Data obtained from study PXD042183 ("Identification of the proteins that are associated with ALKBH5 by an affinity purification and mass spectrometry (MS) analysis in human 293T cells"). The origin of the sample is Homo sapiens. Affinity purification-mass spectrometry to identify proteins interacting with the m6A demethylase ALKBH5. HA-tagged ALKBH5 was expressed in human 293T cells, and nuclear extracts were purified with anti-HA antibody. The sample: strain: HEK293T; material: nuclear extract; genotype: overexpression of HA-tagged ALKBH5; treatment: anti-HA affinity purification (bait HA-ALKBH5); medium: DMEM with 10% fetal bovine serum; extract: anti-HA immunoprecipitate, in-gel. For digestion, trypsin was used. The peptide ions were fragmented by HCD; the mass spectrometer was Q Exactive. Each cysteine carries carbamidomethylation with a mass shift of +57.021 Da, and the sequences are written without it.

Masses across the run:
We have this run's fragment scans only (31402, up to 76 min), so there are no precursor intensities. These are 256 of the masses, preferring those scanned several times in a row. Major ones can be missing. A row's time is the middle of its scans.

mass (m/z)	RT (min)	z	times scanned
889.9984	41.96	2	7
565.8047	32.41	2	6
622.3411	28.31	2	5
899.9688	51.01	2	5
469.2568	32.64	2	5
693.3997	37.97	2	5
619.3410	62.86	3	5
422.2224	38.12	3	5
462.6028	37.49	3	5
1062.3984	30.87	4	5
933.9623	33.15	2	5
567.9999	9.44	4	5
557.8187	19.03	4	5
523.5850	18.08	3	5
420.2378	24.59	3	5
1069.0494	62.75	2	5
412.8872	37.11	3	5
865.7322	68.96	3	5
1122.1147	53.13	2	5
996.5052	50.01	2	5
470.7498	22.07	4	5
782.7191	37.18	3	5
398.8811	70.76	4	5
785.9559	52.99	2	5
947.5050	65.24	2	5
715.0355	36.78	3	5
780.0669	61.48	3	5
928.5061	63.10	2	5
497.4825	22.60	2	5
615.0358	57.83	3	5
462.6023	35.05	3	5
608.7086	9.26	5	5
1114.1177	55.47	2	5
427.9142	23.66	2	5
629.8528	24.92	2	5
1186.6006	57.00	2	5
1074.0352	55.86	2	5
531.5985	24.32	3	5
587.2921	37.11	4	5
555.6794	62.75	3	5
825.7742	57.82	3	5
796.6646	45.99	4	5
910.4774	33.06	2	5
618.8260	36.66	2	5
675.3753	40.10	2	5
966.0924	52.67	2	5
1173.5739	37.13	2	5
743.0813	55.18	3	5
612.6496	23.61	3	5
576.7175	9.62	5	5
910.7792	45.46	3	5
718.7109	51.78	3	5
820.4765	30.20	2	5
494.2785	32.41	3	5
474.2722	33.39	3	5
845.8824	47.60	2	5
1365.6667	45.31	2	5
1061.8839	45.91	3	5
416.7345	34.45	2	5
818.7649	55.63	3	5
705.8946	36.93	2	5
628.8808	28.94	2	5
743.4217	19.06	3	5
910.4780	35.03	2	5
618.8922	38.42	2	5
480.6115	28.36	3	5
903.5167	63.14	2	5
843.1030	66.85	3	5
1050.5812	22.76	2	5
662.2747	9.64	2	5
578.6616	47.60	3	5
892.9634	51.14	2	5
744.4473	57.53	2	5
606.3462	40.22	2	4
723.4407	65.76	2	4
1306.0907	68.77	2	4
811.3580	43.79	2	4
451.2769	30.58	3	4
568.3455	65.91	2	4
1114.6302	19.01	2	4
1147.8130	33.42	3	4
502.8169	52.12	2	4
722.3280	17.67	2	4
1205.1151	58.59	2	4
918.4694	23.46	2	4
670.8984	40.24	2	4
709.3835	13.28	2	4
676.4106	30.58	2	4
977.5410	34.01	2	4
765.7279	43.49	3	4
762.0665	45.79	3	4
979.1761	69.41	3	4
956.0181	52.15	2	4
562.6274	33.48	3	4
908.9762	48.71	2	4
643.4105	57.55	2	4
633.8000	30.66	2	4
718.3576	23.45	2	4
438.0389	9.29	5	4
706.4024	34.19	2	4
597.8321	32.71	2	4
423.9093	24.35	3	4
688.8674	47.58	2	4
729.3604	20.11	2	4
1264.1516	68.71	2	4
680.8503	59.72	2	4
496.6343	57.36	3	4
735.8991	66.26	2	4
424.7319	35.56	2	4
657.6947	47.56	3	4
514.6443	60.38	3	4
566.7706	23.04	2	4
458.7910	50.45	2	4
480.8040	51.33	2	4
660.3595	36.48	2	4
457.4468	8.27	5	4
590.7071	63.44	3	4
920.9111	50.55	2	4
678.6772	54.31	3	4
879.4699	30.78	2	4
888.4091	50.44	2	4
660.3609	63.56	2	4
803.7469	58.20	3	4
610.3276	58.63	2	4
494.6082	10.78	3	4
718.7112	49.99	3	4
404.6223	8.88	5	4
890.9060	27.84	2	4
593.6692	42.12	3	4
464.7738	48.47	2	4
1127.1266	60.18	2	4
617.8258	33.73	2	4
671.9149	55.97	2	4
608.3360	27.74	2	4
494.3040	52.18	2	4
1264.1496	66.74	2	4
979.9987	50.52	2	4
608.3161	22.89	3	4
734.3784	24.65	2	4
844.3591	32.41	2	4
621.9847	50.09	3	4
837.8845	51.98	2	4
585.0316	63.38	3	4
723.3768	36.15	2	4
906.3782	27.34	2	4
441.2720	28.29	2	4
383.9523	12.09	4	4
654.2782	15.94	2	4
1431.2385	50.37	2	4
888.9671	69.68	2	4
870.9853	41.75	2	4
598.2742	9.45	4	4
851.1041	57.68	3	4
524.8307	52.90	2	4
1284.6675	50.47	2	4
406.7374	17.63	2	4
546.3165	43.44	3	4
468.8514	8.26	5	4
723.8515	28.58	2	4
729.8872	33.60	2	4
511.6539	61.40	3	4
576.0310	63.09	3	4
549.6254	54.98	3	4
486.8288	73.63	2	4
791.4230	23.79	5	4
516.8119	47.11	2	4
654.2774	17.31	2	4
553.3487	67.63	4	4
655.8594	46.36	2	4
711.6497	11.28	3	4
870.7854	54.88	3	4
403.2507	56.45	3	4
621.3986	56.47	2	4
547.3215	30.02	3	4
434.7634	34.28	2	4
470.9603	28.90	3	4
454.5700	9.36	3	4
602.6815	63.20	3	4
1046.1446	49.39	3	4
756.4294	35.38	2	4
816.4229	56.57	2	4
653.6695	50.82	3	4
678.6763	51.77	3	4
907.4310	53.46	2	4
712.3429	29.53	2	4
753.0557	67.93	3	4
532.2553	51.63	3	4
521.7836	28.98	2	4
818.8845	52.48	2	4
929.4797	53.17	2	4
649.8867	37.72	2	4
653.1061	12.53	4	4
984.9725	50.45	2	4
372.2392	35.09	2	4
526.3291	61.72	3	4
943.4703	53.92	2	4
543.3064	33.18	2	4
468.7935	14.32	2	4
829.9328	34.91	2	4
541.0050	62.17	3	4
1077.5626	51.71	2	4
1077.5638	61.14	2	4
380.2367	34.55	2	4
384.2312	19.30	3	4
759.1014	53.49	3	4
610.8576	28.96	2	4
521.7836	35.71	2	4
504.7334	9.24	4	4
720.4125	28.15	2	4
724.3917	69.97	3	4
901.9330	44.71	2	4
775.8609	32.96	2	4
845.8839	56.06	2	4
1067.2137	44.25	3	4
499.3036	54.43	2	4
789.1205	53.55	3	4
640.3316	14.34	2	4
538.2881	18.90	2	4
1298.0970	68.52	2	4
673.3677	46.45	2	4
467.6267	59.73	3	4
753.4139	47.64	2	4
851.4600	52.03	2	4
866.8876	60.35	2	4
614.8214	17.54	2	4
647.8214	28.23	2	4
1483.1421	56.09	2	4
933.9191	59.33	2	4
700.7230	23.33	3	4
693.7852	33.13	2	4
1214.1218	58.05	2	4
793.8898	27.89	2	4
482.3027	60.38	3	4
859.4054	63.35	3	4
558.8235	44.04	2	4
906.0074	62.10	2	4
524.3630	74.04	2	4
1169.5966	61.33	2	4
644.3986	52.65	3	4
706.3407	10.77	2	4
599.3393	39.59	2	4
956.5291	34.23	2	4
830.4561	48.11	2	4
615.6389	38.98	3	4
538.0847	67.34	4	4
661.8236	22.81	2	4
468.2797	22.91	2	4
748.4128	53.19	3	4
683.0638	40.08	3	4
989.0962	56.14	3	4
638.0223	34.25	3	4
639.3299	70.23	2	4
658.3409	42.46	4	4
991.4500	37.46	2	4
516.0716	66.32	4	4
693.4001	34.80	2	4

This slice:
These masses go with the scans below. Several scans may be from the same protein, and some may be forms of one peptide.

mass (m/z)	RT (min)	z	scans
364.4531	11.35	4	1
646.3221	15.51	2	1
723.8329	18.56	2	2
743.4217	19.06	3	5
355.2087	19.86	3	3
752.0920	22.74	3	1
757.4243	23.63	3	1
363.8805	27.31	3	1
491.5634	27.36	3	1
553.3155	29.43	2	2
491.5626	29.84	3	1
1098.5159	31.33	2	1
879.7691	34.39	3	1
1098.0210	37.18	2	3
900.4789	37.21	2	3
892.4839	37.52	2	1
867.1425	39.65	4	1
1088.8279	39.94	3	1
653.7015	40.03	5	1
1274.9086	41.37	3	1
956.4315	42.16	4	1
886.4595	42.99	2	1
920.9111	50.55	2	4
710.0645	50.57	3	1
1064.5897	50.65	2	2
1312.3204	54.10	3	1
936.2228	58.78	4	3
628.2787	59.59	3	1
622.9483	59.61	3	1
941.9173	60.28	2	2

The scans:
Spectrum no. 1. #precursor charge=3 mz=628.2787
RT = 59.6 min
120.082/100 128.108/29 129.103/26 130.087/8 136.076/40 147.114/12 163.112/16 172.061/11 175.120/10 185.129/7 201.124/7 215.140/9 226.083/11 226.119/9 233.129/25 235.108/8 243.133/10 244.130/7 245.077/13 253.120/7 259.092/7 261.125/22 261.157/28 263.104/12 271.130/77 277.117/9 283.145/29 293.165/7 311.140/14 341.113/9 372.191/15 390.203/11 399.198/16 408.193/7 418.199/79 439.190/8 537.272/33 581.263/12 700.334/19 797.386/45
Best hit: [+42.0106]-IDFYFDENPYFENK
ID confidence: 0.90
Source protein: Protein SET (SET, Q01105) (or a close relative)
Identified fragments:
* 120.082 = immonium F
* 128.108 = a1
* 129.103 = y1-H2O
* 130.087 = y1-NH3
* 136.076 = immonium Y
* 147.114 = y1
* 233.129 = int(PY-CO)
* 235.108 = int(DF-CO)
* 243.133 = a2
* 244.130 = y2-NH3
* 245.077 = int(DE)
* 253.120 = b2-H2O
* 261.125 = int(PY)
* 261.157 = y2
* 263.104 = int(DF)
* 271.130 = b2
* 277.117 = int(FE)
* 283.145 = int(FY-CO)
* 311.140 = int(FY)
* 372.191 = y3-H2O
* 390.203 = y3
* 399.198 = y6^2
* 408.193 = int(PYF)
* 418.199 = b3
* 537.272 = y4
* 581.263 = b4
* 700.334 = y5
* 797.386 = y6

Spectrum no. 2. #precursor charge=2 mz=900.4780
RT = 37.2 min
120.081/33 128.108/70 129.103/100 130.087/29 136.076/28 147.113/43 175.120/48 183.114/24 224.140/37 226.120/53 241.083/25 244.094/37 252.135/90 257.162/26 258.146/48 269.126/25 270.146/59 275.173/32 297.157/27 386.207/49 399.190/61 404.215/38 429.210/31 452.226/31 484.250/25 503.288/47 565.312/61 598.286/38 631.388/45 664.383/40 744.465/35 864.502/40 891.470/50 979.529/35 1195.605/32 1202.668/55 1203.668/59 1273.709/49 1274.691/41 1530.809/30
Best hit: [+42.0106]-LNEQASEEILKVEQK
ID confidence: 0.85
Source protein: Protein SET (SET, Q01105)
Identified fragments:
* 128.108 = a1
* 129.103 = y1-H2O
* 130.087 = y1-NH3
* 147.113 = y1
* 244.094 = int(NE)
* 252.135 = b2-H2O
* 257.162 = y2-H2O
* 258.146 = y2-NH3
* 270.146 = b2
* 275.173 = y2
* 386.207 = y3-H2O
* 399.190 = b3
* 404.215 = y3
* 503.288 = y4
* 598.286 = b5
* 631.388 = y5
* 744.465 = y6
* 891.470 = precursor-H2O^2
* 1202.668 = y10
* 1203.668 = y10 M+1
* 1273.709 = y11
* 1530.809 = y13

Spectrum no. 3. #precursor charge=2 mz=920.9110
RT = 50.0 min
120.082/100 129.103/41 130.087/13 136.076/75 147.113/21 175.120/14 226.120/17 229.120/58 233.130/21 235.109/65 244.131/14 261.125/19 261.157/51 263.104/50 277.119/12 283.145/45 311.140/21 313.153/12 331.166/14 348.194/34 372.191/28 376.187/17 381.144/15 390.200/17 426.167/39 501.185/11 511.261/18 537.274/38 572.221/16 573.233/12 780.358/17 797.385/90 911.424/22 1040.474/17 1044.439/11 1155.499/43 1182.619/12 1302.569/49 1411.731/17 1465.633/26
Relative to scan 1, this peptide measures about 42.01 Da lighter. Recurring here: that scan's y1, y2, y3, y4 and y6. Shifted by that mass: scan 1's b2 to 229.120, b3 to 376.187.
Best hit: IDFYFDENPYFENK
ID confidence: 0.99
Source protein: Protein SET (SET, Q01105) (or a close relative)
Identified fragments:
* 120.082 = immonium F
* 129.103 = y1-H2O
* 130.087 = y1-NH3
* 136.076 = immonium Y
* 147.113 = y1
* 229.120 = b2
* 233.130 = int(PY-CO)
* 235.109 = int(DF-CO)
* 244.131 = y2-NH3
* 261.125 = int(PY)
* 261.157 = y2
* 263.104 = int(DF)
* 277.119 = int(FE)
* 283.145 = int(FY-CO)
* 311.140 = int(FY)
* 348.194 = a3
* 372.191 = y3-H2O
* 376.187 = b3
* 390.200 = y3
* 426.167 = int(DFY)
* 537.274 = y4
* 573.233 = int(DFYF)
* 780.358 = y6-NH3
* 797.385 = y6
* 911.424 = y7
* 1040.474 = y8
* 1044.439 = b8
* 1155.499 = y9
* 1302.569 = y10
* 1465.633 = y11

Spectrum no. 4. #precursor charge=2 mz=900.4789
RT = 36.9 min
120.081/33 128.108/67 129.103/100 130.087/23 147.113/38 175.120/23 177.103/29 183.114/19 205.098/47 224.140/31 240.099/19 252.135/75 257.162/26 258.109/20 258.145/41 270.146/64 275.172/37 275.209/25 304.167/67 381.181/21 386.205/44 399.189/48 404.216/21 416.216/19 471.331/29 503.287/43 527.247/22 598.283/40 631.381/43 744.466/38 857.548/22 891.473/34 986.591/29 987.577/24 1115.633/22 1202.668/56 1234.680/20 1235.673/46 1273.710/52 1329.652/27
Same precursor as scan 2 and at about the same time. Recurring here: scan 2's y1, y2, y3, y4, y5, y6, y10 and y11.
Best hit: [+42.0106]-LNEQASEEILKVEQK
ID confidence: 0.90
Source protein: Protein SET (SET, Q01105)
Identified fragments:
* 128.108 = a1
* 129.103 = y1-H2O
* 130.087 = y1-NH3
* 147.113 = y1
* 240.099 = int(EQ-H2O)
* 252.135 = b2-H2O
* 257.162 = y2-H2O
* 258.109 = int(EQ)
* 258.145 = y2-NH3
* 270.146 = b2
* 275.172 = y2
* 381.181 = b3-H2O
* 386.205 = y3-H2O
* 399.189 = b3
* 404.216 = y3
* 503.287 = y4
* 527.247 = b4
* 598.283 = b5
* 631.381 = y5
* 744.466 = y6
* 857.548 = y7
* 891.473 = precursor-H2O^2
* 986.591 = y8
* 1115.633 = y9
* 1202.668 = y10
* 1273.710 = y11

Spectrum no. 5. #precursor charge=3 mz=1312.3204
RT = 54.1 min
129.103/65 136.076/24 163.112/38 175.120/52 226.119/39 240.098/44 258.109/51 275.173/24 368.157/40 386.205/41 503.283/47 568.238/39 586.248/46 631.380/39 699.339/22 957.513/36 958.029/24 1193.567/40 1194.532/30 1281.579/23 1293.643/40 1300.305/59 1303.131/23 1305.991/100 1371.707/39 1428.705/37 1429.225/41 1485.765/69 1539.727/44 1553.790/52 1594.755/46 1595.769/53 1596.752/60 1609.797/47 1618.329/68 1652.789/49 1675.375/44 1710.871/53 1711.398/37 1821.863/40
Best hit: EQQEAIEHIDEVQNEIDRLN[+0.9840]EQASEEILKVEQK
ID confidence: 0.40
Next best: EQQEAIEHIDEVQNEIDRLNEQ[+0.9840]ASEEILKVEQK 0.20; EQQEAIEHIDEVQN[+0.9840]EIDRLNEQASEEILKVEQK 0.15; EQQEAIEHIDEVQ[+0.9840]NEIDRLNEQASEEILKVEQK 0.05
Source protein: Protein SET (SET, Q01105)
Identified fragments for the first candidate:
* 129.103 = y1-H2O
* 240.098 = b2-H2O
* 258.109 = b2
* 275.173 = y2
* 368.157 = b3-H2O
* 386.205 = y3-H2O
* 503.283 = y4
* 568.238 = b5-H2O
* 586.248 = b5
* 631.380 = y5
* 699.339 = b6
* 958.029 = y16^2
* 1193.567 = b10
* 1194.532 = b20-NH3^2
* 1371.707 = y23^2
* 1429.225 = y24^2
* 1485.765 = y25^2
* 1539.727 = b26^2
* 1609.797 = y27-H2O^2
* 1652.789 = b28^2
* 1675.375 = y28^2
* 1710.871 = y29^2
* 1821.863 = b31-H2O^2

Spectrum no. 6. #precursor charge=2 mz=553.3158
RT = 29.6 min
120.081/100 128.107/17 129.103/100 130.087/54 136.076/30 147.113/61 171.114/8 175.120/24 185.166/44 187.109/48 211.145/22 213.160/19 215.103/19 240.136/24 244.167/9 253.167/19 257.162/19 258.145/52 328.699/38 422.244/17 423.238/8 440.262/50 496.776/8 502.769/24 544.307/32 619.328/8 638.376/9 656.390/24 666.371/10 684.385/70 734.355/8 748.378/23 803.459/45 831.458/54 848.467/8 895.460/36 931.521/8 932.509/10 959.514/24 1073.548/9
Best hit: [+42.0106]-LRQPFFQK
ID confidence: 0.35
Source protein: Protein SET (SET, Q01105) (or a close relative), if the peptide is right
Identified fragments:
* 120.081 = immonium F
* 128.107 = a1
* 129.103 = y1-H2O
* 130.087 = y1-NH3
* 147.113 = y1
* 257.162 = y2-H2O
* 258.145 = y2-NH3
* 422.244 = y3
* 423.238 = b3-NH3
* 440.262 = b3
* 544.307 = precursor-H2O^2
* 656.390 = a5
* 666.371 = y5
* 684.385 = b5
* 803.459 = a6
* 831.458 = b6
* 931.521 = a7
* 959.514 = b7

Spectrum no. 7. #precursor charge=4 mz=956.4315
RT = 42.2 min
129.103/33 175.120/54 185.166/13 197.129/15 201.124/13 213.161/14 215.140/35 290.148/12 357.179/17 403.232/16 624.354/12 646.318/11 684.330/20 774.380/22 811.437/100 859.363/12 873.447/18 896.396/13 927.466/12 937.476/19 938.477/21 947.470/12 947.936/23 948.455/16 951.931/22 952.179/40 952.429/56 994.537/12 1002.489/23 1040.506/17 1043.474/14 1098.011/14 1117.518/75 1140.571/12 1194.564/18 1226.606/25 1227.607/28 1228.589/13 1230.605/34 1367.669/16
Best hit: ELNSN[+0.9840]HDGADETSEKEQQEAIEHIDEVQNEIDR
ID confidence: 0.40
Next best: ELNSNHDGADETSEKEQQEAIEHIDEVQNEIDR isolated at M+1 0.20; ELN[+0.9840]SNHDGADETSEKEQQEAIEHIDEVQNEIDR 0.10
Source protein: a variant or close relative of Protein SET (SET, Q01105), if the peptide is right
Identified fragments for the first candidate:
* 175.120 = y1
* 215.140 = a2
* 290.148 = y2
* 357.179 = b3
* 403.232 = y3
* 646.318 = y5
* 684.330 = y11^2
* 774.380 = y6
* 873.447 = y7
* 951.931 = precursor-H2O^4
* 952.179 = precursor-NH3^4
* 952.429 = precursor-NH3^4 M+1
* 1002.489 = y8
* 1098.011 = y18^2
* 1117.518 = y9
* 1230.605 = y10
* 1367.669 = y11

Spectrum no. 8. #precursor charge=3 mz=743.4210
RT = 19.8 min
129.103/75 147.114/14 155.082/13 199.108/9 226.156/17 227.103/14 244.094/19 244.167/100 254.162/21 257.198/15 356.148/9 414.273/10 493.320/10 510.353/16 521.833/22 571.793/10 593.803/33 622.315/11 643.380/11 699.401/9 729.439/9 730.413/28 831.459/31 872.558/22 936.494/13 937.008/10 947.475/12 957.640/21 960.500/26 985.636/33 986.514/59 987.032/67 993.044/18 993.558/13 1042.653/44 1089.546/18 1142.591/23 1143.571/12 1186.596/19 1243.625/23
Best hit: KKPRPPPALGPEETSASAGLPK
ID confidence: 0.99
Source protein: Protein SET (SET, Q01105)
Identified fragments:
* 129.103 = b2^2
* 147.114 = y1
* 155.082 = int(GP)
* 199.108 = int(PE-CO)
* 226.156 = y2-H2O
* 227.103 = int(PE)
* 244.167 = y2
* 254.162 = int(PR)
* 257.198 = b2
* 356.148 = int(PEE)
* 414.273 = y4
* 493.320 = b9^2
* 510.353 = b4
* 521.833 = b10^2
* 593.803 = y12^2
* 622.315 = y13^2
* 643.380 = y7
* 699.401 = b13^2
* 730.413 = y8
* 831.459 = y9
* 872.558 = b8
* 936.494 = b19^2
* 957.640 = a9
* 960.500 = y10
* 985.636 = b9
* 993.044 = b20^2
* 1042.653 = b10
* 1089.546 = y11
* 1186.596 = y12
* 1243.625 = y13

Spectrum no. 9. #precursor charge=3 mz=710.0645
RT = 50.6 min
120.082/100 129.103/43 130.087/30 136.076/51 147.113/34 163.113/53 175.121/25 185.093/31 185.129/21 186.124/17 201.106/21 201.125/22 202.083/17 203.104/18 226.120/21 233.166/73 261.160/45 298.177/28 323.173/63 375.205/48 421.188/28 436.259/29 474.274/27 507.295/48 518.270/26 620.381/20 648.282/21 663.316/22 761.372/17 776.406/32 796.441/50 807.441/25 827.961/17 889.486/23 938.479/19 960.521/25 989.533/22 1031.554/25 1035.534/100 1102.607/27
Best hit: FINVPPQIALPMYQQLQK
ID confidence: 0.90
Source protein: BRCA2 and CDKN1A-interacting protein (BCCIP, Q9P287)
Identified fragments:
* 120.082 = immonium F
* 129.103 = y1-H2O
* 130.087 = y1-NH3
* 136.076 = immonium Y
* 147.113 = y1
* 185.129 = int(IA)
* 226.120 = int(PQ)
* 233.166 = a2
* 261.160 = b2
* 323.173 = int(PPQ)
* 375.205 = b3
* 436.259 = int(PPQI)
* 474.274 = b4
* 507.295 = int(PPQIA)
* 518.270 = y8^2
* 620.381 = int(PPQIAL)
* 648.282 = int(PMYQQ)
* 761.372 = int(PMYQQL)
* 796.441 = b7
* 807.441 = y6
* 827.961 = y14^2
* 938.479 = y7
* 1035.534 = y8

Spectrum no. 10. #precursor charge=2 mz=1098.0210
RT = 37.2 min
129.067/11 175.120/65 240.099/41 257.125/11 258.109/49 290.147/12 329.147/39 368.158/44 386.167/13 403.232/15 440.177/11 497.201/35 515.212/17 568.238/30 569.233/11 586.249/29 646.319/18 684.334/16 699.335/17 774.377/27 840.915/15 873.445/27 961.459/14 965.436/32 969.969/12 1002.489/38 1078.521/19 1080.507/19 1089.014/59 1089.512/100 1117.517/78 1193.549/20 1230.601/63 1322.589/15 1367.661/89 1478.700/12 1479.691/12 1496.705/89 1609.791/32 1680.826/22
Best hit: EQQEAIEHIDEVQNEIDR
ID confidence: 0.99
Source protein: Protein SET (SET, Q01105) (or a close relative)
Identified fragments:
* 175.120 = y1
* 240.099 = b2-H2O
* 257.125 = int(QQ)
* 258.109 = b2
* 290.147 = y2
* 329.147 = int(QEA)
* 368.158 = b3-H2O
* 386.167 = b3
* 403.232 = y3
* 497.201 = b4-H2O
* 515.212 = b4
* 568.238 = b5-H2O
* 586.249 = b5
* 646.319 = y5
* 684.334 = y11^2
* 699.335 = b6
* 774.377 = y6
* 840.915 = y14^2
* 873.445 = y7
* 965.436 = b8
* 1002.489 = y8
* 1078.521 = b9
* 1089.014 = precursor-H2O^2
* 1089.512 = precursor-NH3^2
* 1117.517 = y9
* 1193.549 = b10
* 1230.601 = y10
* 1322.589 = b11
* 1367.661 = y11
* 1478.700 = y12-H2O
* 1479.691 = y12-H2O M+1
* 1496.705 = y12
* 1609.791 = y13
* 1680.826 = y14

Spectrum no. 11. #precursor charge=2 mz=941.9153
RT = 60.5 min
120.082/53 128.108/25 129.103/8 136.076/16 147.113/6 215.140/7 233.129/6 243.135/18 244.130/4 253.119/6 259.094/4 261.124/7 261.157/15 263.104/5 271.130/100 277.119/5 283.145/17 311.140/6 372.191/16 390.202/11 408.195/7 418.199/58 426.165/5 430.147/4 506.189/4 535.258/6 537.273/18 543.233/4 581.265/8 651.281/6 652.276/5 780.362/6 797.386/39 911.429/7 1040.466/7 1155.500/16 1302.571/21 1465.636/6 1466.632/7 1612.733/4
Same neutral mass as scan 1, at another charge. Shared peaks include that scan's b2, b3, b4, y1, y2, y3, y4 and y6.
Best hit: [+42.0106]-IDFYFDENPYFENK
ID confidence: 0.85
Source protein: Protein SET (SET, Q01105) (or a close relative)
Identified fragments:
* 120.082 = immonium F
* 128.108 = a1
* 129.103 = y1-H2O
* 136.076 = immonium Y
* 147.113 = y1
* 233.129 = int(PY-CO)
* 243.135 = a2
* 244.130 = y2-NH3
* 253.119 = b2-H2O
* 261.124 = int(PY)
* 261.157 = y2
* 263.104 = int(DF)
* 271.130 = b2
* 277.119 = int(FE)
* 283.145 = int(FY-CO)
* 311.140 = int(FY)
* 372.191 = y3-H2O
* 390.202 = y3
* 408.195 = int(PYF)
* 418.199 = b3
* 426.165 = int(DFY)
* 506.189 = int(FDEN)
* 537.273 = y4
* 581.265 = b4
* 651.281 = int(PYFEN)
* 780.362 = y6-NH3
* 797.386 = y6
* 911.429 = y7
* 1040.466 = y8
* 1155.500 = y9
* 1302.571 = y10
* 1465.636 = y11
* 1466.632 = y11 M+1

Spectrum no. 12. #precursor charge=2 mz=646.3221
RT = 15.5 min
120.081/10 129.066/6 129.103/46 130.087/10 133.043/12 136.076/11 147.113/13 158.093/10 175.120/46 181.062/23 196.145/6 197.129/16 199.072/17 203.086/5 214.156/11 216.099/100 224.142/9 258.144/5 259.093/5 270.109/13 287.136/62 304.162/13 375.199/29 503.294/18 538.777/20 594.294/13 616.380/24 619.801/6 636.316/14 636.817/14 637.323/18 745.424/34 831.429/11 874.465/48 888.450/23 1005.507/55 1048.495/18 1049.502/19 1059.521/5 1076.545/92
Best hit: SQAMEELKAER
ID confidence: 0.99
Source protein: RNA polymerase-associated protein RTF1 homolog (RTF1, Q92541)
Identified fragments:
* 158.093 = y1-NH3
* 175.120 = y1
* 199.072 = b2-NH3
* 203.086 = int(AM)
* 216.099 = b2
* 259.093 = int(EE)
* 270.109 = b3-NH3
* 287.136 = b3
* 304.162 = y2
* 375.199 = y3
* 503.294 = y4
* 538.777 = y9^2
* 594.294 = y10-NH3^2
* 616.380 = y5
* 637.323 = precursor-H2O^2
* 745.424 = y6
* 874.465 = y7
* 1005.507 = y8
* 1059.521 = y9-NH3
* 1076.545 = y9

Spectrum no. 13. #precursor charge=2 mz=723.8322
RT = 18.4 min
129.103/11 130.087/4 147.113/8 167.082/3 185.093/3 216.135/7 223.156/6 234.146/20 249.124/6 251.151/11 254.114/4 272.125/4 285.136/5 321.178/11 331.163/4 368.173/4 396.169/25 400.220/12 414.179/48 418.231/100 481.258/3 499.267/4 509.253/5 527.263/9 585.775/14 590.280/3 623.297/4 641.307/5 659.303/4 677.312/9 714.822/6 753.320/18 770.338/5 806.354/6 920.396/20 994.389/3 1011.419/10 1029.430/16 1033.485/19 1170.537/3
Best hit: EFHLNESGDPSSK
ID confidence: 0.99
Source protein: Protein SET (SET, Q01105) (or a close relative)
Identified fragments:
* 129.103 = y1-H2O
* 130.087 = y1-NH3
* 147.113 = y1
* 167.082 = int(PS-H2O)
* 185.093 = int(PS)
* 216.135 = y2-H2O
* 223.156 = int(HL-CO)
* 234.146 = y2
* 249.124 = a2
* 251.151 = int(HL)
* 254.114 = int(PSS-H2O)
* 272.125 = int(PSS)
* 285.136 = int(FH)
* 321.178 = y3
* 396.169 = b3-H2O
* 400.220 = y4-H2O
* 414.179 = b3
* 418.231 = y4
* 499.267 = a4
* 509.253 = b4-H2O
* 527.263 = b4
* 585.775 = y11^2
* 590.280 = y6
* 623.297 = b5-H2O
* 641.307 = b5
* 659.303 = y12^2
* 677.312 = y7
* 714.822 = precursor-H2O^2
* 753.320 = b6-NH3
* 806.354 = y8
* 920.396 = y9
* 1011.419 = b9-H2O
* 1029.430 = b9
* 1033.485 = y10
* 1170.537 = y11

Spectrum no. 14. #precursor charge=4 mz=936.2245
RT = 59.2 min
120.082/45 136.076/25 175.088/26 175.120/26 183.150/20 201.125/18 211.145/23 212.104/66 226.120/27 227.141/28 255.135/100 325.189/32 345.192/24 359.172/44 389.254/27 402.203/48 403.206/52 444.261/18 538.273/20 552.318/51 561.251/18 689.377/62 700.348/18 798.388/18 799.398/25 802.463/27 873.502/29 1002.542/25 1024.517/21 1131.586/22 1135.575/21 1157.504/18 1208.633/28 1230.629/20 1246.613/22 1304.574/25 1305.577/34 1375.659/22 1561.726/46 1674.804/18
Best hit: IPNFW[+15.9949]VTTFVNHPQVSALLGEEDEEALHYLTR
ID confidence: 0.30
Source protein: Protein SET (SET, Q01105), if the peptide is right
Identified fragments:
* 120.082 = immonium F
* 136.076 = immonium Y
* 175.120 = y1
* 183.150 = a2
* 201.125 = int(VT)
* 211.145 = b2
* 212.104 = int(PN)
* 226.120 = int(PQ)
* 325.189 = b3
* 345.192 = y5^2
* 359.172 = int(PNF)
* 389.254 = y3
* 552.318 = y4
* 561.251 = int(PNFW[+15.9949])
* 689.377 = y5
* 802.463 = y6
* 873.502 = y7
* 1002.542 = y8
* 1131.586 = y9
* 1135.575 = y20^2
* 1246.613 = y10
* 1375.659 = y11
* 1561.726 = y13
* 1674.804 = y14

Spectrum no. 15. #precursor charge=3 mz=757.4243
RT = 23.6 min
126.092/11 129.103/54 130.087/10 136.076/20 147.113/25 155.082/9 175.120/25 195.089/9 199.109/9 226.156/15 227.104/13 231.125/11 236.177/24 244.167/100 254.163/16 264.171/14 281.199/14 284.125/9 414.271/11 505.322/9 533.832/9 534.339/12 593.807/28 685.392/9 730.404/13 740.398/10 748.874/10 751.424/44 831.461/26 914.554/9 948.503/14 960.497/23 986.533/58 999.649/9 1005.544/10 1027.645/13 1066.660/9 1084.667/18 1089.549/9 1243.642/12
Relative to scan 8, the neutral mass is about 42.01 Da heavier. The peaks in common include that scan's y1, y2, y4, y8, y9, y10, y11 and y12^2. Moved by the same mass: that scan's b8 to 914.554, b9 to 1027.645, b10 to 1084.667.
Best hit: [+42.0106]-KKPRPPPALGPEETSASAGLPK
ID confidence: 0.70
Next best: KK[+42.0106]PRPPPALGPEETSASAGLPK 0.10; K[+42.0106]KPRPPPALGPEETSASAGLPK 0.05
Source protein: Protein SET (SET, Q01105)
Identified fragments for the first candidate:
* 129.103 = y1-H2O
* 130.087 = y1-NH3
* 147.113 = y1
* 155.082 = int(GP)
* 199.109 = int(PE-CO)
* 226.156 = y2-H2O
* 227.104 = int(PE)
* 244.167 = y2
* 254.163 = int(PR)
* 281.199 = b2-H2O
* 284.125 = int(GPE)
* 414.271 = y4
* 505.322 = b9-H2O^2
* 533.832 = b10-H2O^2
* 593.807 = y12^2
* 730.404 = y8
* 751.424 = precursor-H2O^3
* 831.461 = y9
* 914.554 = b8
* 948.503 = b19-H2O^2
* 960.497 = y10
* 986.533 = y20^2
* 999.649 = a9
* 1005.544 = b20-NH3^2
* 1027.645 = b9
* 1066.660 = b10-H2O
* 1084.667 = b10
* 1089.549 = y11

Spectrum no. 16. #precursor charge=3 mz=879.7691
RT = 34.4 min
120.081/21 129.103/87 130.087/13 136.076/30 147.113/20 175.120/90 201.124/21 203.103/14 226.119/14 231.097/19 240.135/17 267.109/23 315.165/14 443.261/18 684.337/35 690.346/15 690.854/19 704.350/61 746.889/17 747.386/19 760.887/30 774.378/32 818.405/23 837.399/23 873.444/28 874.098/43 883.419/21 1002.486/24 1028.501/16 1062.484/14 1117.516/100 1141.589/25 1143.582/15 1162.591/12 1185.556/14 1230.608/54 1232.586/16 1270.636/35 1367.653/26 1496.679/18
Against scan 10, the neutral mass is about 442.26 Da heavier. Shared peaks include that scan's y6, y7, y8, y9, y10, y11, y11^2 and y12. Shifted by that mass: scan 10's b5 to 1028.501 (b9 here), b6 to 1141.589 (b10 here).
Best hit: KGEKEQQEAIEHIDEVQNEIDR
ID confidence: 0.99
Source protein: Protein SET (SET, Q01105) (or a close relative)
Identified fragments:
* 175.120 = y1
* 267.109 = int(EH)
* 315.165 = b3
* 443.261 = b4
* 684.337 = y11^2
* 704.350 = b12^2
* 760.887 = b13^2
* 774.378 = y6
* 818.405 = b14^2
* 873.444 = y7
* 874.098 = precursor-NH3^3
* 1002.486 = y8
* 1028.501 = b9
* 1117.516 = y9
* 1141.589 = b10
* 1230.608 = y10
* 1270.636 = b11
* 1367.653 = y11
* 1496.679 = y12

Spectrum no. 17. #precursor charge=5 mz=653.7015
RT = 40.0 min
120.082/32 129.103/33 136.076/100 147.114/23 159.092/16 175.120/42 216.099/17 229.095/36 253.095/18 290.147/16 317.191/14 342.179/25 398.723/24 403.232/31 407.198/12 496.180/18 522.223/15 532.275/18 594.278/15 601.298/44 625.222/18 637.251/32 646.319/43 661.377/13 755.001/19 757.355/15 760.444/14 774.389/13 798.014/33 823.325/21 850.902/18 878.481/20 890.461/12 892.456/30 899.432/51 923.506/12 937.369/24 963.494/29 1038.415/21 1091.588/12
Against scan 10, the neutral mass is about 1069.44 Da heavier. The peaks in common include scan 10's y1, y2, y3 and y5.
Best hit: HDGADETSEKEQQEAIEHIDEVQNEIDR
ID confidence: 0.90
Source protein: a variant or close relative of Protein SET (SET, Q01105)
Identified fragments:
* 175.120 = y1
* 253.095 = b2
* 290.147 = y2
* 342.179 = int(VQN)
* 403.232 = y3
* 496.180 = b5
* 532.275 = y4
* 625.222 = b6
* 646.319 = y5
* 755.001 = b20^3
* 757.355 = y6-NH3
* 798.014 = b21^3

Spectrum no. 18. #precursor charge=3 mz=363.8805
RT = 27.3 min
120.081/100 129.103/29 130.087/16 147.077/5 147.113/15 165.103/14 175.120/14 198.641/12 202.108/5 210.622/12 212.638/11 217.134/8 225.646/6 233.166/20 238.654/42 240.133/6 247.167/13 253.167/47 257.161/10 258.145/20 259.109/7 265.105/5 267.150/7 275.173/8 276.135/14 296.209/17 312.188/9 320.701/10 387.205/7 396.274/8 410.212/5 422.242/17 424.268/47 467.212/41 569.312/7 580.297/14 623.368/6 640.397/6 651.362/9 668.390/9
Best hit: [+26.0157]-LRQPFFQK
ID confidence: 0.70
Source protein: Protein SET (SET, Q01105) (or a close relative), if the peptide is right
Identified fragments:
* 120.081 = immonium F
* 129.103 = y1-H2O
* 130.087 = y1-NH3
* 147.113 = y1
* 212.638 = b3^2
* 257.161 = y2-H2O
* 258.145 = y2-NH3
* 275.173 = y2
* 276.135 = int(FQ)
* 296.209 = b2
* 396.274 = a3
* 422.242 = y3
* 424.268 = b3
* 569.312 = y4
* 640.397 = a5
* 651.362 = b5-NH3
* 668.390 = b5

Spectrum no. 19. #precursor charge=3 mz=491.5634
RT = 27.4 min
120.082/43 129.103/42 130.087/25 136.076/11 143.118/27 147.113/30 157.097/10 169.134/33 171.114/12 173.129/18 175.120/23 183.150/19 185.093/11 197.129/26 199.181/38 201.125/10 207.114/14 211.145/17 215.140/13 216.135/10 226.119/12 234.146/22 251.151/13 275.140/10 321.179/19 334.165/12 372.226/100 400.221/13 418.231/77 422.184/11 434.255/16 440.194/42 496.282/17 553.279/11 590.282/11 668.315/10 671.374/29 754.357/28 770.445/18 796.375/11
Against scan 13, this peptide measures about 26.02 Da heavier. The peaks in common include that scan's y1, y2, y3, y4 and y6. Shifted by that mass: scan 13's b3 to 440.194, b4 to 553.279.
Best hit: [+26.0157]-EFHLNESGDPSSK
ID confidence: 0.85
Source protein: Protein SET (SET, Q01105) (or a close relative)
Identified fragments:
* 120.082 = immonium F
* 129.103 = y1-H2O
* 130.087 = y1-NH3
* 147.113 = y1
* 216.135 = y2-H2O
* 234.146 = y2
* 275.140 = a2
* 321.179 = y3
* 334.165 = b5^2
* 400.221 = y4-H2O
* 418.231 = y4
* 422.184 = b3-H2O
* 440.194 = b3
* 553.279 = b4
* 590.282 = y6

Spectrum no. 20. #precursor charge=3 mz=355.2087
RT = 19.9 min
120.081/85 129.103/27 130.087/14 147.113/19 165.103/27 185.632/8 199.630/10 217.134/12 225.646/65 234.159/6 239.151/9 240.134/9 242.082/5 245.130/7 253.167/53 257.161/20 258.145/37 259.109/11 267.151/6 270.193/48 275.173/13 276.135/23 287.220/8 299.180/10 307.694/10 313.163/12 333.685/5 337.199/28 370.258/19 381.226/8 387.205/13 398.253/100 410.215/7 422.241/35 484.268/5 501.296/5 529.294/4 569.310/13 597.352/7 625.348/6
Best hit: LRQPFFQK
ID confidence: 0.99
Source protein: Protein SET (SET, Q01105) (or a close relative)
Identified fragments:
* 120.081 = immonium F
* 129.103 = y1-H2O
* 130.087 = y1-NH3
* 147.113 = y1
* 199.630 = b3^2
* 217.134 = int(PF-CO)
* 239.151 = b4-H2O^2
* 245.130 = int(PF)
* 253.167 = b2-NH3
* 257.161 = y2-H2O
* 258.145 = y2-NH3
* 270.193 = b2
* 275.173 = y2
* 276.135 = int(FQ)
* 333.685 = y5^2
* 370.258 = a3
* 381.226 = b3-NH3
* 398.253 = b3
* 422.241 = y3
* 569.310 = y4
* 625.348 = b5-NH3

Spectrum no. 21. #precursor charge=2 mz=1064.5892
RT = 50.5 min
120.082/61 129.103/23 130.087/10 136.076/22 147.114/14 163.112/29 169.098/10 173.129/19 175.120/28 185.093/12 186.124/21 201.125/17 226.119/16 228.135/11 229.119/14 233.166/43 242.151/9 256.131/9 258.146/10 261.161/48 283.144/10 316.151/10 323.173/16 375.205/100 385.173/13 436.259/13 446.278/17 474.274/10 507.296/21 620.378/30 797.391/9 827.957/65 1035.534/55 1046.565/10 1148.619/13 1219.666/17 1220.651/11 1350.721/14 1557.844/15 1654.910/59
The same neutral mass as scan 9, in a different charge state and at about the same time. The peaks in common include scan 9's b2, b3, b4, y1, y8 and y14^2.
Best hit: FINVPPQIALPMYQQLQK
ID confidence: 0.90
Source protein: BRCA2 and CDKN1A-interacting protein (BCCIP, Q9P287)
Identified fragments:
* 120.082 = immonium F
* 129.103 = y1-H2O
* 130.087 = y1-NH3
* 136.076 = immonium Y
* 147.114 = y1
* 226.119 = int(PQ)
* 228.135 = int(IN)
* 233.166 = a2
* 242.151 = int(QI)
* 258.146 = y2-NH3
* 261.161 = b2
* 323.173 = int(PPQ)
* 375.205 = b3
* 436.259 = int(PPQI)
* 446.278 = a4
* 474.274 = b4
* 507.296 = int(PPQIA)
* 620.378 = int(PPQIAL)
* 827.957 = y14^2
* 1035.534 = y8
* 1148.619 = y9
* 1219.666 = y10
* 1557.844 = y13
* 1654.910 = y14

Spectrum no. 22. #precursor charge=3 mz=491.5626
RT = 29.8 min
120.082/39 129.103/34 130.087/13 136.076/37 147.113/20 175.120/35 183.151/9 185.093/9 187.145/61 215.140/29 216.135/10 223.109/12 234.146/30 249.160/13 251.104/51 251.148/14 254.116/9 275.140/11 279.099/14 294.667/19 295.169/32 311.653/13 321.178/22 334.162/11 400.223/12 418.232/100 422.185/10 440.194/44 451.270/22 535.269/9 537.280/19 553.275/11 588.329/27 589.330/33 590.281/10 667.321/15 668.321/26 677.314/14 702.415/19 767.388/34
Same precursor as scan 19, but 2 min later. The peaks in common include that scan's b3, b4, b5^2, y1, y2, y3, y4 and y6.
Best hit: [+26.0157]-EFHLNESGDPSSK
ID confidence: 0.90
Source protein: Protein SET (SET, Q01105) (or a close relative)
Identified fragments:
* 120.082 = immonium F
* 129.103 = y1-H2O
* 130.087 = y1-NH3
* 147.113 = y1
* 216.135 = y2-H2O
* 234.146 = y2
* 275.140 = a2
* 321.178 = y3
* 334.162 = b5^2
* 400.223 = y4-H2O
* 418.232 = y4
* 422.185 = b3-H2O
* 440.194 = b3
* 535.269 = b4-H2O
* 553.275 = b4
* 590.281 = y6
* 667.321 = b5
* 677.314 = y7

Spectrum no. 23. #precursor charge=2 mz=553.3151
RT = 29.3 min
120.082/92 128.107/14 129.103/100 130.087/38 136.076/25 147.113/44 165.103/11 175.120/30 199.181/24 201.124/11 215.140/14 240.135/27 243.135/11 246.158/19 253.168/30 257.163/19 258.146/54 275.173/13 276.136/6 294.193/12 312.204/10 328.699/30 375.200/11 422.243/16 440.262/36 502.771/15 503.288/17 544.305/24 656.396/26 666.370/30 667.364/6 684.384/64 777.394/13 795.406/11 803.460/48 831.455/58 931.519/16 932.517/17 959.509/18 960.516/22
Relative to scan 20, the neutral mass is about 42.01 Da heavier. Recurring here: that scan's y1, y2 and y3. Moved by the same mass: that scan's b2 to 312.204, b3 to 440.262.
Best hit: [+42.0106]-LRQPFFQK
ID confidence: 0.90
Source protein: Protein SET (SET, Q01105) (or a close relative)
Identified fragments:
* 120.082 = immonium F
* 128.107 = a1
* 129.103 = y1-H2O
* 130.087 = y1-NH3
* 147.113 = y1
* 257.163 = y2-H2O
* 258.146 = y2-NH3
* 275.173 = y2
* 276.136 = int(FQ)
* 294.193 = b2-H2O
* 312.204 = b2
* 422.243 = y3
* 440.262 = b3
* 544.305 = precursor-H2O^2
* 666.370 = y5
* 667.364 = b5-NH3
* 684.384 = b5
* 777.394 = y6-NH3
* 803.460 = a6
* 831.455 = b6
* 931.519 = a7
* 932.517 = a7 M+1
* 959.509 = b7
* 960.516 = b7 M+1

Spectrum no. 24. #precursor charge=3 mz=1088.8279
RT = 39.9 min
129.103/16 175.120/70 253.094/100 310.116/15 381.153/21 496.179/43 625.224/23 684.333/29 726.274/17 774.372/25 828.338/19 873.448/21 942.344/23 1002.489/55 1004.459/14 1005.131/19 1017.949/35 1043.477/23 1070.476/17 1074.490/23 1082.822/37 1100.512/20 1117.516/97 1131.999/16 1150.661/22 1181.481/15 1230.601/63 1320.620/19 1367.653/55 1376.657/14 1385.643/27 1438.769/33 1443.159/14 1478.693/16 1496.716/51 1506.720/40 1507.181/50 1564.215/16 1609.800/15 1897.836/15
Same neutral mass as scan 17, in a different charge state and at about the same time. The peaks in common include scan 17's b2, b5, b6 and y1.
Best hit: HDGADETSEKEQQEAIEHIDEVQNEIDR
ID confidence: 0.99
Source protein: a variant or close relative of Protein SET (SET, Q01105)
Identified fragments:
* 175.120 = y1
* 253.094 = b2
* 310.116 = b3
* 381.153 = b4
* 496.179 = b5
* 625.224 = b6
* 684.333 = y11^2
* 726.274 = b7
* 774.372 = y6
* 828.338 = b15^2
* 873.448 = y7
* 942.344 = b9
* 1002.489 = y8
* 1017.949 = b18^2
* 1074.490 = b19^2
* 1082.822 = precursor-H2O^3
* 1117.516 = y9
* 1131.999 = b20^2
* 1181.481 = b11-H2O
* 1230.601 = y10
* 1320.620 = y22^2
* 1367.653 = y11
* 1376.657 = y23-NH3^2
* 1478.693 = y12-H2O
* 1496.716 = y12
* 1564.215 = y27^2
* 1609.800 = y13
* 1897.836 = b17

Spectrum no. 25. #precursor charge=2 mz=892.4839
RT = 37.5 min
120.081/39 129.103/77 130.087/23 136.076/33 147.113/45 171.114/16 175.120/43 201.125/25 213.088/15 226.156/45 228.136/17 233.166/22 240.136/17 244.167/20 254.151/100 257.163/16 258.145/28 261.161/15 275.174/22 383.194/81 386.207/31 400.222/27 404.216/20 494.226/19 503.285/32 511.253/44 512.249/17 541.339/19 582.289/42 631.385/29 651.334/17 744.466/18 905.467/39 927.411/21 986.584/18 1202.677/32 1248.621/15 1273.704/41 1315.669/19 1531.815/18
Against scan 2, the neutral mass is about 15.99 Da lighter. Recurring here: that scan's y1, y2, y3, y4, y5, y6, y10 and y11. Shifted by that mass: that scan's b2 to 254.151, b3 to 383.194, b5 to 582.289.
Best hit: [+26.0157]-LNEQASEEILKVEQK
ID confidence: 0.90
Source protein: Protein SET (SET, Q01105)
Identified fragments:
* 129.103 = y1-H2O
* 130.087 = y1-NH3
* 147.113 = y1
* 226.156 = a2
* 254.151 = b2
* 257.163 = y2-H2O
* 258.145 = y2-NH3
* 275.174 = y2
* 383.194 = b3
* 386.207 = y3-H2O
* 404.216 = y3
* 494.226 = b4-NH3
* 503.285 = y4
* 511.253 = b4
* 582.289 = b5
* 631.385 = y5
* 744.466 = y6
* 927.411 = b8
* 986.584 = y8
* 1202.677 = y10
* 1273.704 = y11

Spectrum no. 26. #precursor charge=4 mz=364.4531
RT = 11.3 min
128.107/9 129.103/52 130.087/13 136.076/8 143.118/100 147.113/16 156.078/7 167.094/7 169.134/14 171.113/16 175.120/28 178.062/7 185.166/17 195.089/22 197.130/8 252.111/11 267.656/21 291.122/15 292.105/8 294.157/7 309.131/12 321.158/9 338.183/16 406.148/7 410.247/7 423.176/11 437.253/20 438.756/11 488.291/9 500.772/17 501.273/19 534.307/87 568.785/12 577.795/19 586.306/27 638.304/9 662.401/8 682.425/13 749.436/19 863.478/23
Best hit: IGIGNHNSKPVYR
ID confidence: 0.99
Source protein: RNA polymerase-associated protein RTF1 homolog (RTF1, Q92541)
Identified fragments:
* 136.076 = immonium Y
* 143.118 = a2
* 169.134 = int(PV-CO)
* 171.113 = b2
* 175.120 = y1
* 197.130 = int(PV)
* 252.111 = int(NH)
* 267.656 = y4^2
* 309.131 = int(GNH)
* 321.158 = y2-NH3
* 338.183 = y2
* 423.176 = int(GNHN)
* 437.253 = y3
* 488.291 = int(KPVY)
* 500.772 = y8^2
* 501.273 = y8^2 M+1
* 534.307 = y4
* 577.795 = y10-NH3^2
* 586.306 = y10^2
* 662.401 = y5
* 749.436 = y6
* 863.478 = y7

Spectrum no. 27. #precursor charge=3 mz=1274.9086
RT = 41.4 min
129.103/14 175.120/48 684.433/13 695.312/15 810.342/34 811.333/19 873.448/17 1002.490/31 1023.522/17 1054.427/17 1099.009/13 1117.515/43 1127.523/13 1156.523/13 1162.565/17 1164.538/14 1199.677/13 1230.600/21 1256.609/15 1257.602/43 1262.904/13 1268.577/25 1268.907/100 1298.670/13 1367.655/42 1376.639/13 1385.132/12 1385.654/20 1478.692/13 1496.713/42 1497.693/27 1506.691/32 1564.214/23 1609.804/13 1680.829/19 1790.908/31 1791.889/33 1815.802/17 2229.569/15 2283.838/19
Best hit: ELNSNHDGADETSEKEQQEAIEHIDEVQNEIDR isolated at M+1
ID confidence: 0.70
Next best: ELNSN[+0.9840]HDGADETSEKEQQEAIEHIDEVQNEIDR 0.10; ELN[+0.9840]SNHDGADETSEKEQQEAIEHIDEVQNEIDR 0.10
Source protein: a variant or close relative of Protein SET (SET, Q01105)
Identified fragments for the first candidate:
* 175.120 = y1
* 695.312 = b6
* 810.342 = b7
* 873.448 = y7
* 1002.490 = y8
* 1117.515 = y9
* 1230.600 = y10
* 1268.577 = precursor-H2O^3
* 1268.907 = precursor-NH3^3
* 1367.655 = y11
* 1376.639 = y23-NH3^2
* 1385.132 = y23^2
* 1478.692 = y12-H2O
* 1496.713 = y12
* 1497.693 = y26-H2O^2
* 1506.691 = y26^2
* 1564.214 = y27^2
* 1609.804 = y13
* 1680.829 = y14
* 1815.802 = b32-NH3^2

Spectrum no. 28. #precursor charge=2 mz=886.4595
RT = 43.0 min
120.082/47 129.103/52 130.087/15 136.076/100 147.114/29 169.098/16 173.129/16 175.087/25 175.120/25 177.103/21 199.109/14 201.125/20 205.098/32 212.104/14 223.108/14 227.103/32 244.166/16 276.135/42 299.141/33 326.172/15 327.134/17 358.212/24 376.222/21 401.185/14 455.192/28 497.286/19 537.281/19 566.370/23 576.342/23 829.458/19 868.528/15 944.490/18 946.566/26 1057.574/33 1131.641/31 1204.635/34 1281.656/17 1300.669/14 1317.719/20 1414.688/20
Best hit: YYQLFLDSLRDPNK
ID confidence: 0.99
Source protein: KIF-binding protein (KIFBP, Q96EK5)
Identified fragments:
* 120.082 = immonium F
* 129.103 = y1-H2O
* 130.087 = y1-NH3
* 136.076 = immonium Y
* 147.114 = y1
* 173.129 = int(SL-CO)
* 201.125 = int(SL)
* 212.104 = int(PN)
* 299.141 = a2
* 327.134 = b2
* 358.212 = y3
* 455.192 = b3
* 829.458 = y7
* 944.490 = y8
* 1057.574 = y9
* 1204.635 = y10
* 1281.656 = b10-H2O
* 1300.669 = y11-NH3
* 1317.719 = y11
* 1414.688 = b11

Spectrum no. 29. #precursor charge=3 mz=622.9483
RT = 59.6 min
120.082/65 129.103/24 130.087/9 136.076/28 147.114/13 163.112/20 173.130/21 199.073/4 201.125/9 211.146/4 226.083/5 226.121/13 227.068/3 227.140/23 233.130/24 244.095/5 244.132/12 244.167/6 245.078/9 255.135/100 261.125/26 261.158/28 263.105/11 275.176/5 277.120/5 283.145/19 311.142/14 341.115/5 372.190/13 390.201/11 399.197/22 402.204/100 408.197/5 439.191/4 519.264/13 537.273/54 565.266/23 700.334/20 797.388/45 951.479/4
Relative to scan 3, this peptide measures about 26.02 Da heavier. Shared peaks include scan 3's y1, y2, y3, y4 and y6. Shifted by that mass: scan 3's b2 to 255.135, b3 to 402.204.
Best hit: [+26.0157]-IDFYFDENPYFENK
ID confidence: 0.90
Source protein: Protein SET (SET, Q01105) (or a close relative)
Identified fragments:
* 120.082 = immonium F
* 129.103 = y1-H2O
* 130.087 = y1-NH3
* 136.076 = immonium Y
* 147.114 = y1
* 226.083 = int(EN-H2O)
* 227.068 = int(DE-H2O)
* 227.140 = a2
* 233.130 = int(PY-CO)
* 244.095 = int(EN)
* 244.132 = y2-NH3
* 245.078 = int(DE)
* 255.135 = b2
* 261.125 = int(PY)
* 261.158 = y2
* 263.105 = int(DF)
* 277.120 = int(FE)
* 283.145 = int(FY-CO)
* 311.142 = int(FY)
* 372.190 = y3-H2O
* 390.201 = y3
* 399.197 = y6^2
* 402.204 = b3
* 408.197 = int(PYF)
* 519.264 = y4-H2O
* 537.273 = y4
* 565.266 = b4
* 700.334 = y5
* 797.388 = y6

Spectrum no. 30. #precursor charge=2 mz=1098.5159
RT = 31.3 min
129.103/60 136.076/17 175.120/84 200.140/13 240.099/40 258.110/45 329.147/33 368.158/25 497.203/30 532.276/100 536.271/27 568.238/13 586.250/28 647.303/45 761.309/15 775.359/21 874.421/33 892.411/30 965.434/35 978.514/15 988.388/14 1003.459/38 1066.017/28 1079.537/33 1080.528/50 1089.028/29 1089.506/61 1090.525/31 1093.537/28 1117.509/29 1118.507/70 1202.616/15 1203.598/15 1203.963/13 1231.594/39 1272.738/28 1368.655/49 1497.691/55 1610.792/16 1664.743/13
Against scan 10, the neutral mass is about 0.99 Da heavier. The peaks in common include scan 10's b2, b5, b8 and y1. Shifted by that mass: that scan's y5 to 647.303, y6 to 775.359, y7 to 874.421, y8 to 1003.459, y9 to 1118.507.
Best hit: EQQEAIEHIDEVQN[+0.9840]EIDR
ID confidence: 0.99
Source protein: Protein SET (SET, Q01105) (or a close relative)
Identified fragments:
* 175.120 = y1
* 240.099 = b2-H2O
* 258.110 = b2
* 329.147 = int(QEA)
* 368.158 = b3-H2O
* 497.203 = b4-H2O
* 532.276 = y4
* 568.238 = b5-H2O
* 586.250 = b5
* 647.303 = y5
* 775.359 = y6
* 874.421 = y7
* 965.434 = b8
* 1003.459 = y8
* 1089.506 = precursor-H2O^2
* 1118.507 = y9
* 1231.594 = y10
* 1368.655 = y11
* 1497.691 = y12
* 1610.792 = y13
* 1664.743 = b14

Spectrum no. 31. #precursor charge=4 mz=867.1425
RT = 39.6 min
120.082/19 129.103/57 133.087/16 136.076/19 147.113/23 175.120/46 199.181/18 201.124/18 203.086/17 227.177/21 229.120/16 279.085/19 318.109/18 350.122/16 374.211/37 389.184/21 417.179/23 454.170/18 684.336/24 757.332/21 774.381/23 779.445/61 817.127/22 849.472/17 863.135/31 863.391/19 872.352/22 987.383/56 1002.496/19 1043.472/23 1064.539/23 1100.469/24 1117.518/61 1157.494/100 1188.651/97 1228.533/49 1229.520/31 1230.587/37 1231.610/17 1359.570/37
Against scan 24, this peptide measures about 201.08 Da heavier. Recurring here: scan 24's y1, y6, y8, y9 and y11^2. Shifted by that mass: that scan's b2 to 454.170 (b4 here).
Best hit: SNHDGADETSEKEQQEAIEHIDEVQNEIDR
ID confidence: 0.60
Source protein: a variant or close relative of Protein SET (SET, Q01105), if the peptide is right
Identified fragments:
* 175.120 = y1
* 454.170 = b4
* 684.336 = y11^2
* 774.381 = y6
* 1002.496 = y8
* 1117.518 = y9

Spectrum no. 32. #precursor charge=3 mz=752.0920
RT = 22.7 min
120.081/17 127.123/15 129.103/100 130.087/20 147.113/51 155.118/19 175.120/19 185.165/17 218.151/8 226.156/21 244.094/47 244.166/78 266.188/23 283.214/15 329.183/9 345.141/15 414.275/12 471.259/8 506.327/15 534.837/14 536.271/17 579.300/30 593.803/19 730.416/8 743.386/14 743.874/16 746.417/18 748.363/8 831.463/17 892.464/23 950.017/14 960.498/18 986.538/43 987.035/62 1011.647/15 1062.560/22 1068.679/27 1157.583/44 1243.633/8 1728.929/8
Best hit: [+26.0157]-KKPRPPPALGPEETSASAGLPK
ID confidence: 0.35
Source protein: Protein SET (SET, Q01105), if the peptide is right
Identified fragments:
* 127.123 = a1
* 129.103 = y1-H2O
* 130.087 = y1-NH3
* 147.113 = y1
* 155.118 = b1
* 226.156 = y2-H2O
* 244.166 = y2
* 266.188 = b2-NH3
* 283.214 = b2
* 329.183 = int(SAGL)
* 414.275 = y4
* 506.327 = b9^2
* 534.837 = b10^2
* 536.271 = y11-H2O^2
* 593.803 = y12^2
* 730.416 = y8
* 746.417 = precursor-NH3^3
* 831.463 = y9
* 960.498 = y10
* 986.538 = y20^2
* 987.035 = y20^2 M+1
* 1011.647 = b9
* 1068.679 = b10
* 1243.633 = y13

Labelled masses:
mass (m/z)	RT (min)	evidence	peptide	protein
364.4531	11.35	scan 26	IGIGNHNSKPVYR	RTF1
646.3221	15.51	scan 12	SQAMEELKAER	RTF1
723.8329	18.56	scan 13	EFHLNESGDPSSK	SET (or a close relative)
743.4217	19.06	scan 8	KKPRPPPALGPEETSASAGLPK	SET
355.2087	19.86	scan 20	LRQPFFQK	SET (or a close relative)
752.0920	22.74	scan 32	[+26.0157]-KKPRPPPALGPEETSASAGLPK (only a guess)	SET, if the peptide is right
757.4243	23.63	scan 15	[+42.0106]-KKPRPPPALGPEETSASAGLPK (site uncertain)	SET
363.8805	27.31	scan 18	[+26.0157]-LRQPFFQK (uncertain)	SET (or a close relative), if the peptide is right
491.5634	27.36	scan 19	[+26.0157]-EFHLNESGDPSSK	SET (or a close relative)
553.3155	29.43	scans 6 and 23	[+42.0106]-LRQPFFQK	SET (or a close relative)
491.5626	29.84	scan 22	[+26.0157]-EFHLNESGDPSSK	SET (or a close relative)
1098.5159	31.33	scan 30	EQQEAIEHIDEVQN[+0.9840]EIDR	SET (or a close relative)
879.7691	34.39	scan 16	KGEKEQQEAIEHIDEVQNEIDR	SET (or a close relative)
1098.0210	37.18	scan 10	EQQEAIEHIDEVQNEIDR	SET (or a close relative)
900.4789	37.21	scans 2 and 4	[+42.0106]-LNEQASEEILKVEQK	SET
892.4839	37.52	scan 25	[+26.0157]-LNEQASEEILKVEQK	SET
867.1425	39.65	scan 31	SNHDGADETSEKEQQEAIEHIDEVQNEIDR (uncertain)	a variant or close relative of SET, if the peptide is right
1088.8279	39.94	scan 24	HDGADETSEKEQQEAIEHIDEVQNEIDR	a variant or close relative of SET
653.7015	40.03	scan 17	HDGADETSEKEQQEAIEHIDEVQNEIDR	a variant or close relative of SET
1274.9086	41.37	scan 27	ELNSNHDGADETSEKEQQEAIEHIDEVQNEIDR isolated at M+1 (modification uncertain)	a variant or close relative of SET
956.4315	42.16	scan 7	ELNSN[+0.9840]HDGADETSEKEQQEAIEHIDEVQNEIDR (only a guess)	a variant or close relative of SET, if the peptide is right
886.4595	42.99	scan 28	YYQLFLDSLRDPNK	KIFBP
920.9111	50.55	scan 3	IDFYFDENPYFENK	SET (or a close relative)
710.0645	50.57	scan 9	FINVPPQIALPMYQQLQK	BCCIP
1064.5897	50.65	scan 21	FINVPPQIALPMYQQLQK	BCCIP
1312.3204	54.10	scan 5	EQQEAIEHIDEVQNEIDRLN[+0.9840]EQASEEILKVEQK (site uncertain)	SET
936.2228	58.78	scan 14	IPNFW[+15.9949]VTTFVNHPQVSALLGEEDEEALHYLTR (only a guess)	SET, if the peptide is right
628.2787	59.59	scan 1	[+42.0106]-IDFYFDENPYFENK	SET (or a close relative)
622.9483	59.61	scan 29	[+26.0157]-IDFYFDENPYFENK	SET (or a close relative)
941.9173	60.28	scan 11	[+42.0106]-IDFYFDENPYFENK	SET (or a close relative)

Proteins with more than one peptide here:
- Scans 1, 2, 3, 4, 5, 8, 10, 11, 13, 15, 16, 17, 19, 20, 22, 23, 24, 25, 27, 29 and 30: 10 peptides of Protein SET (SET, Q01105) or of its close relatives. Scans 6, 7, 14, 18, 31 and 32 may belong here too.
- Scans 12 and 26: 2 peptides of RNA polymerase-associated protein RTF1 homolog (RTF1, Q92541). These scans cover residues 279-289 and 389-401 of its 710 residues.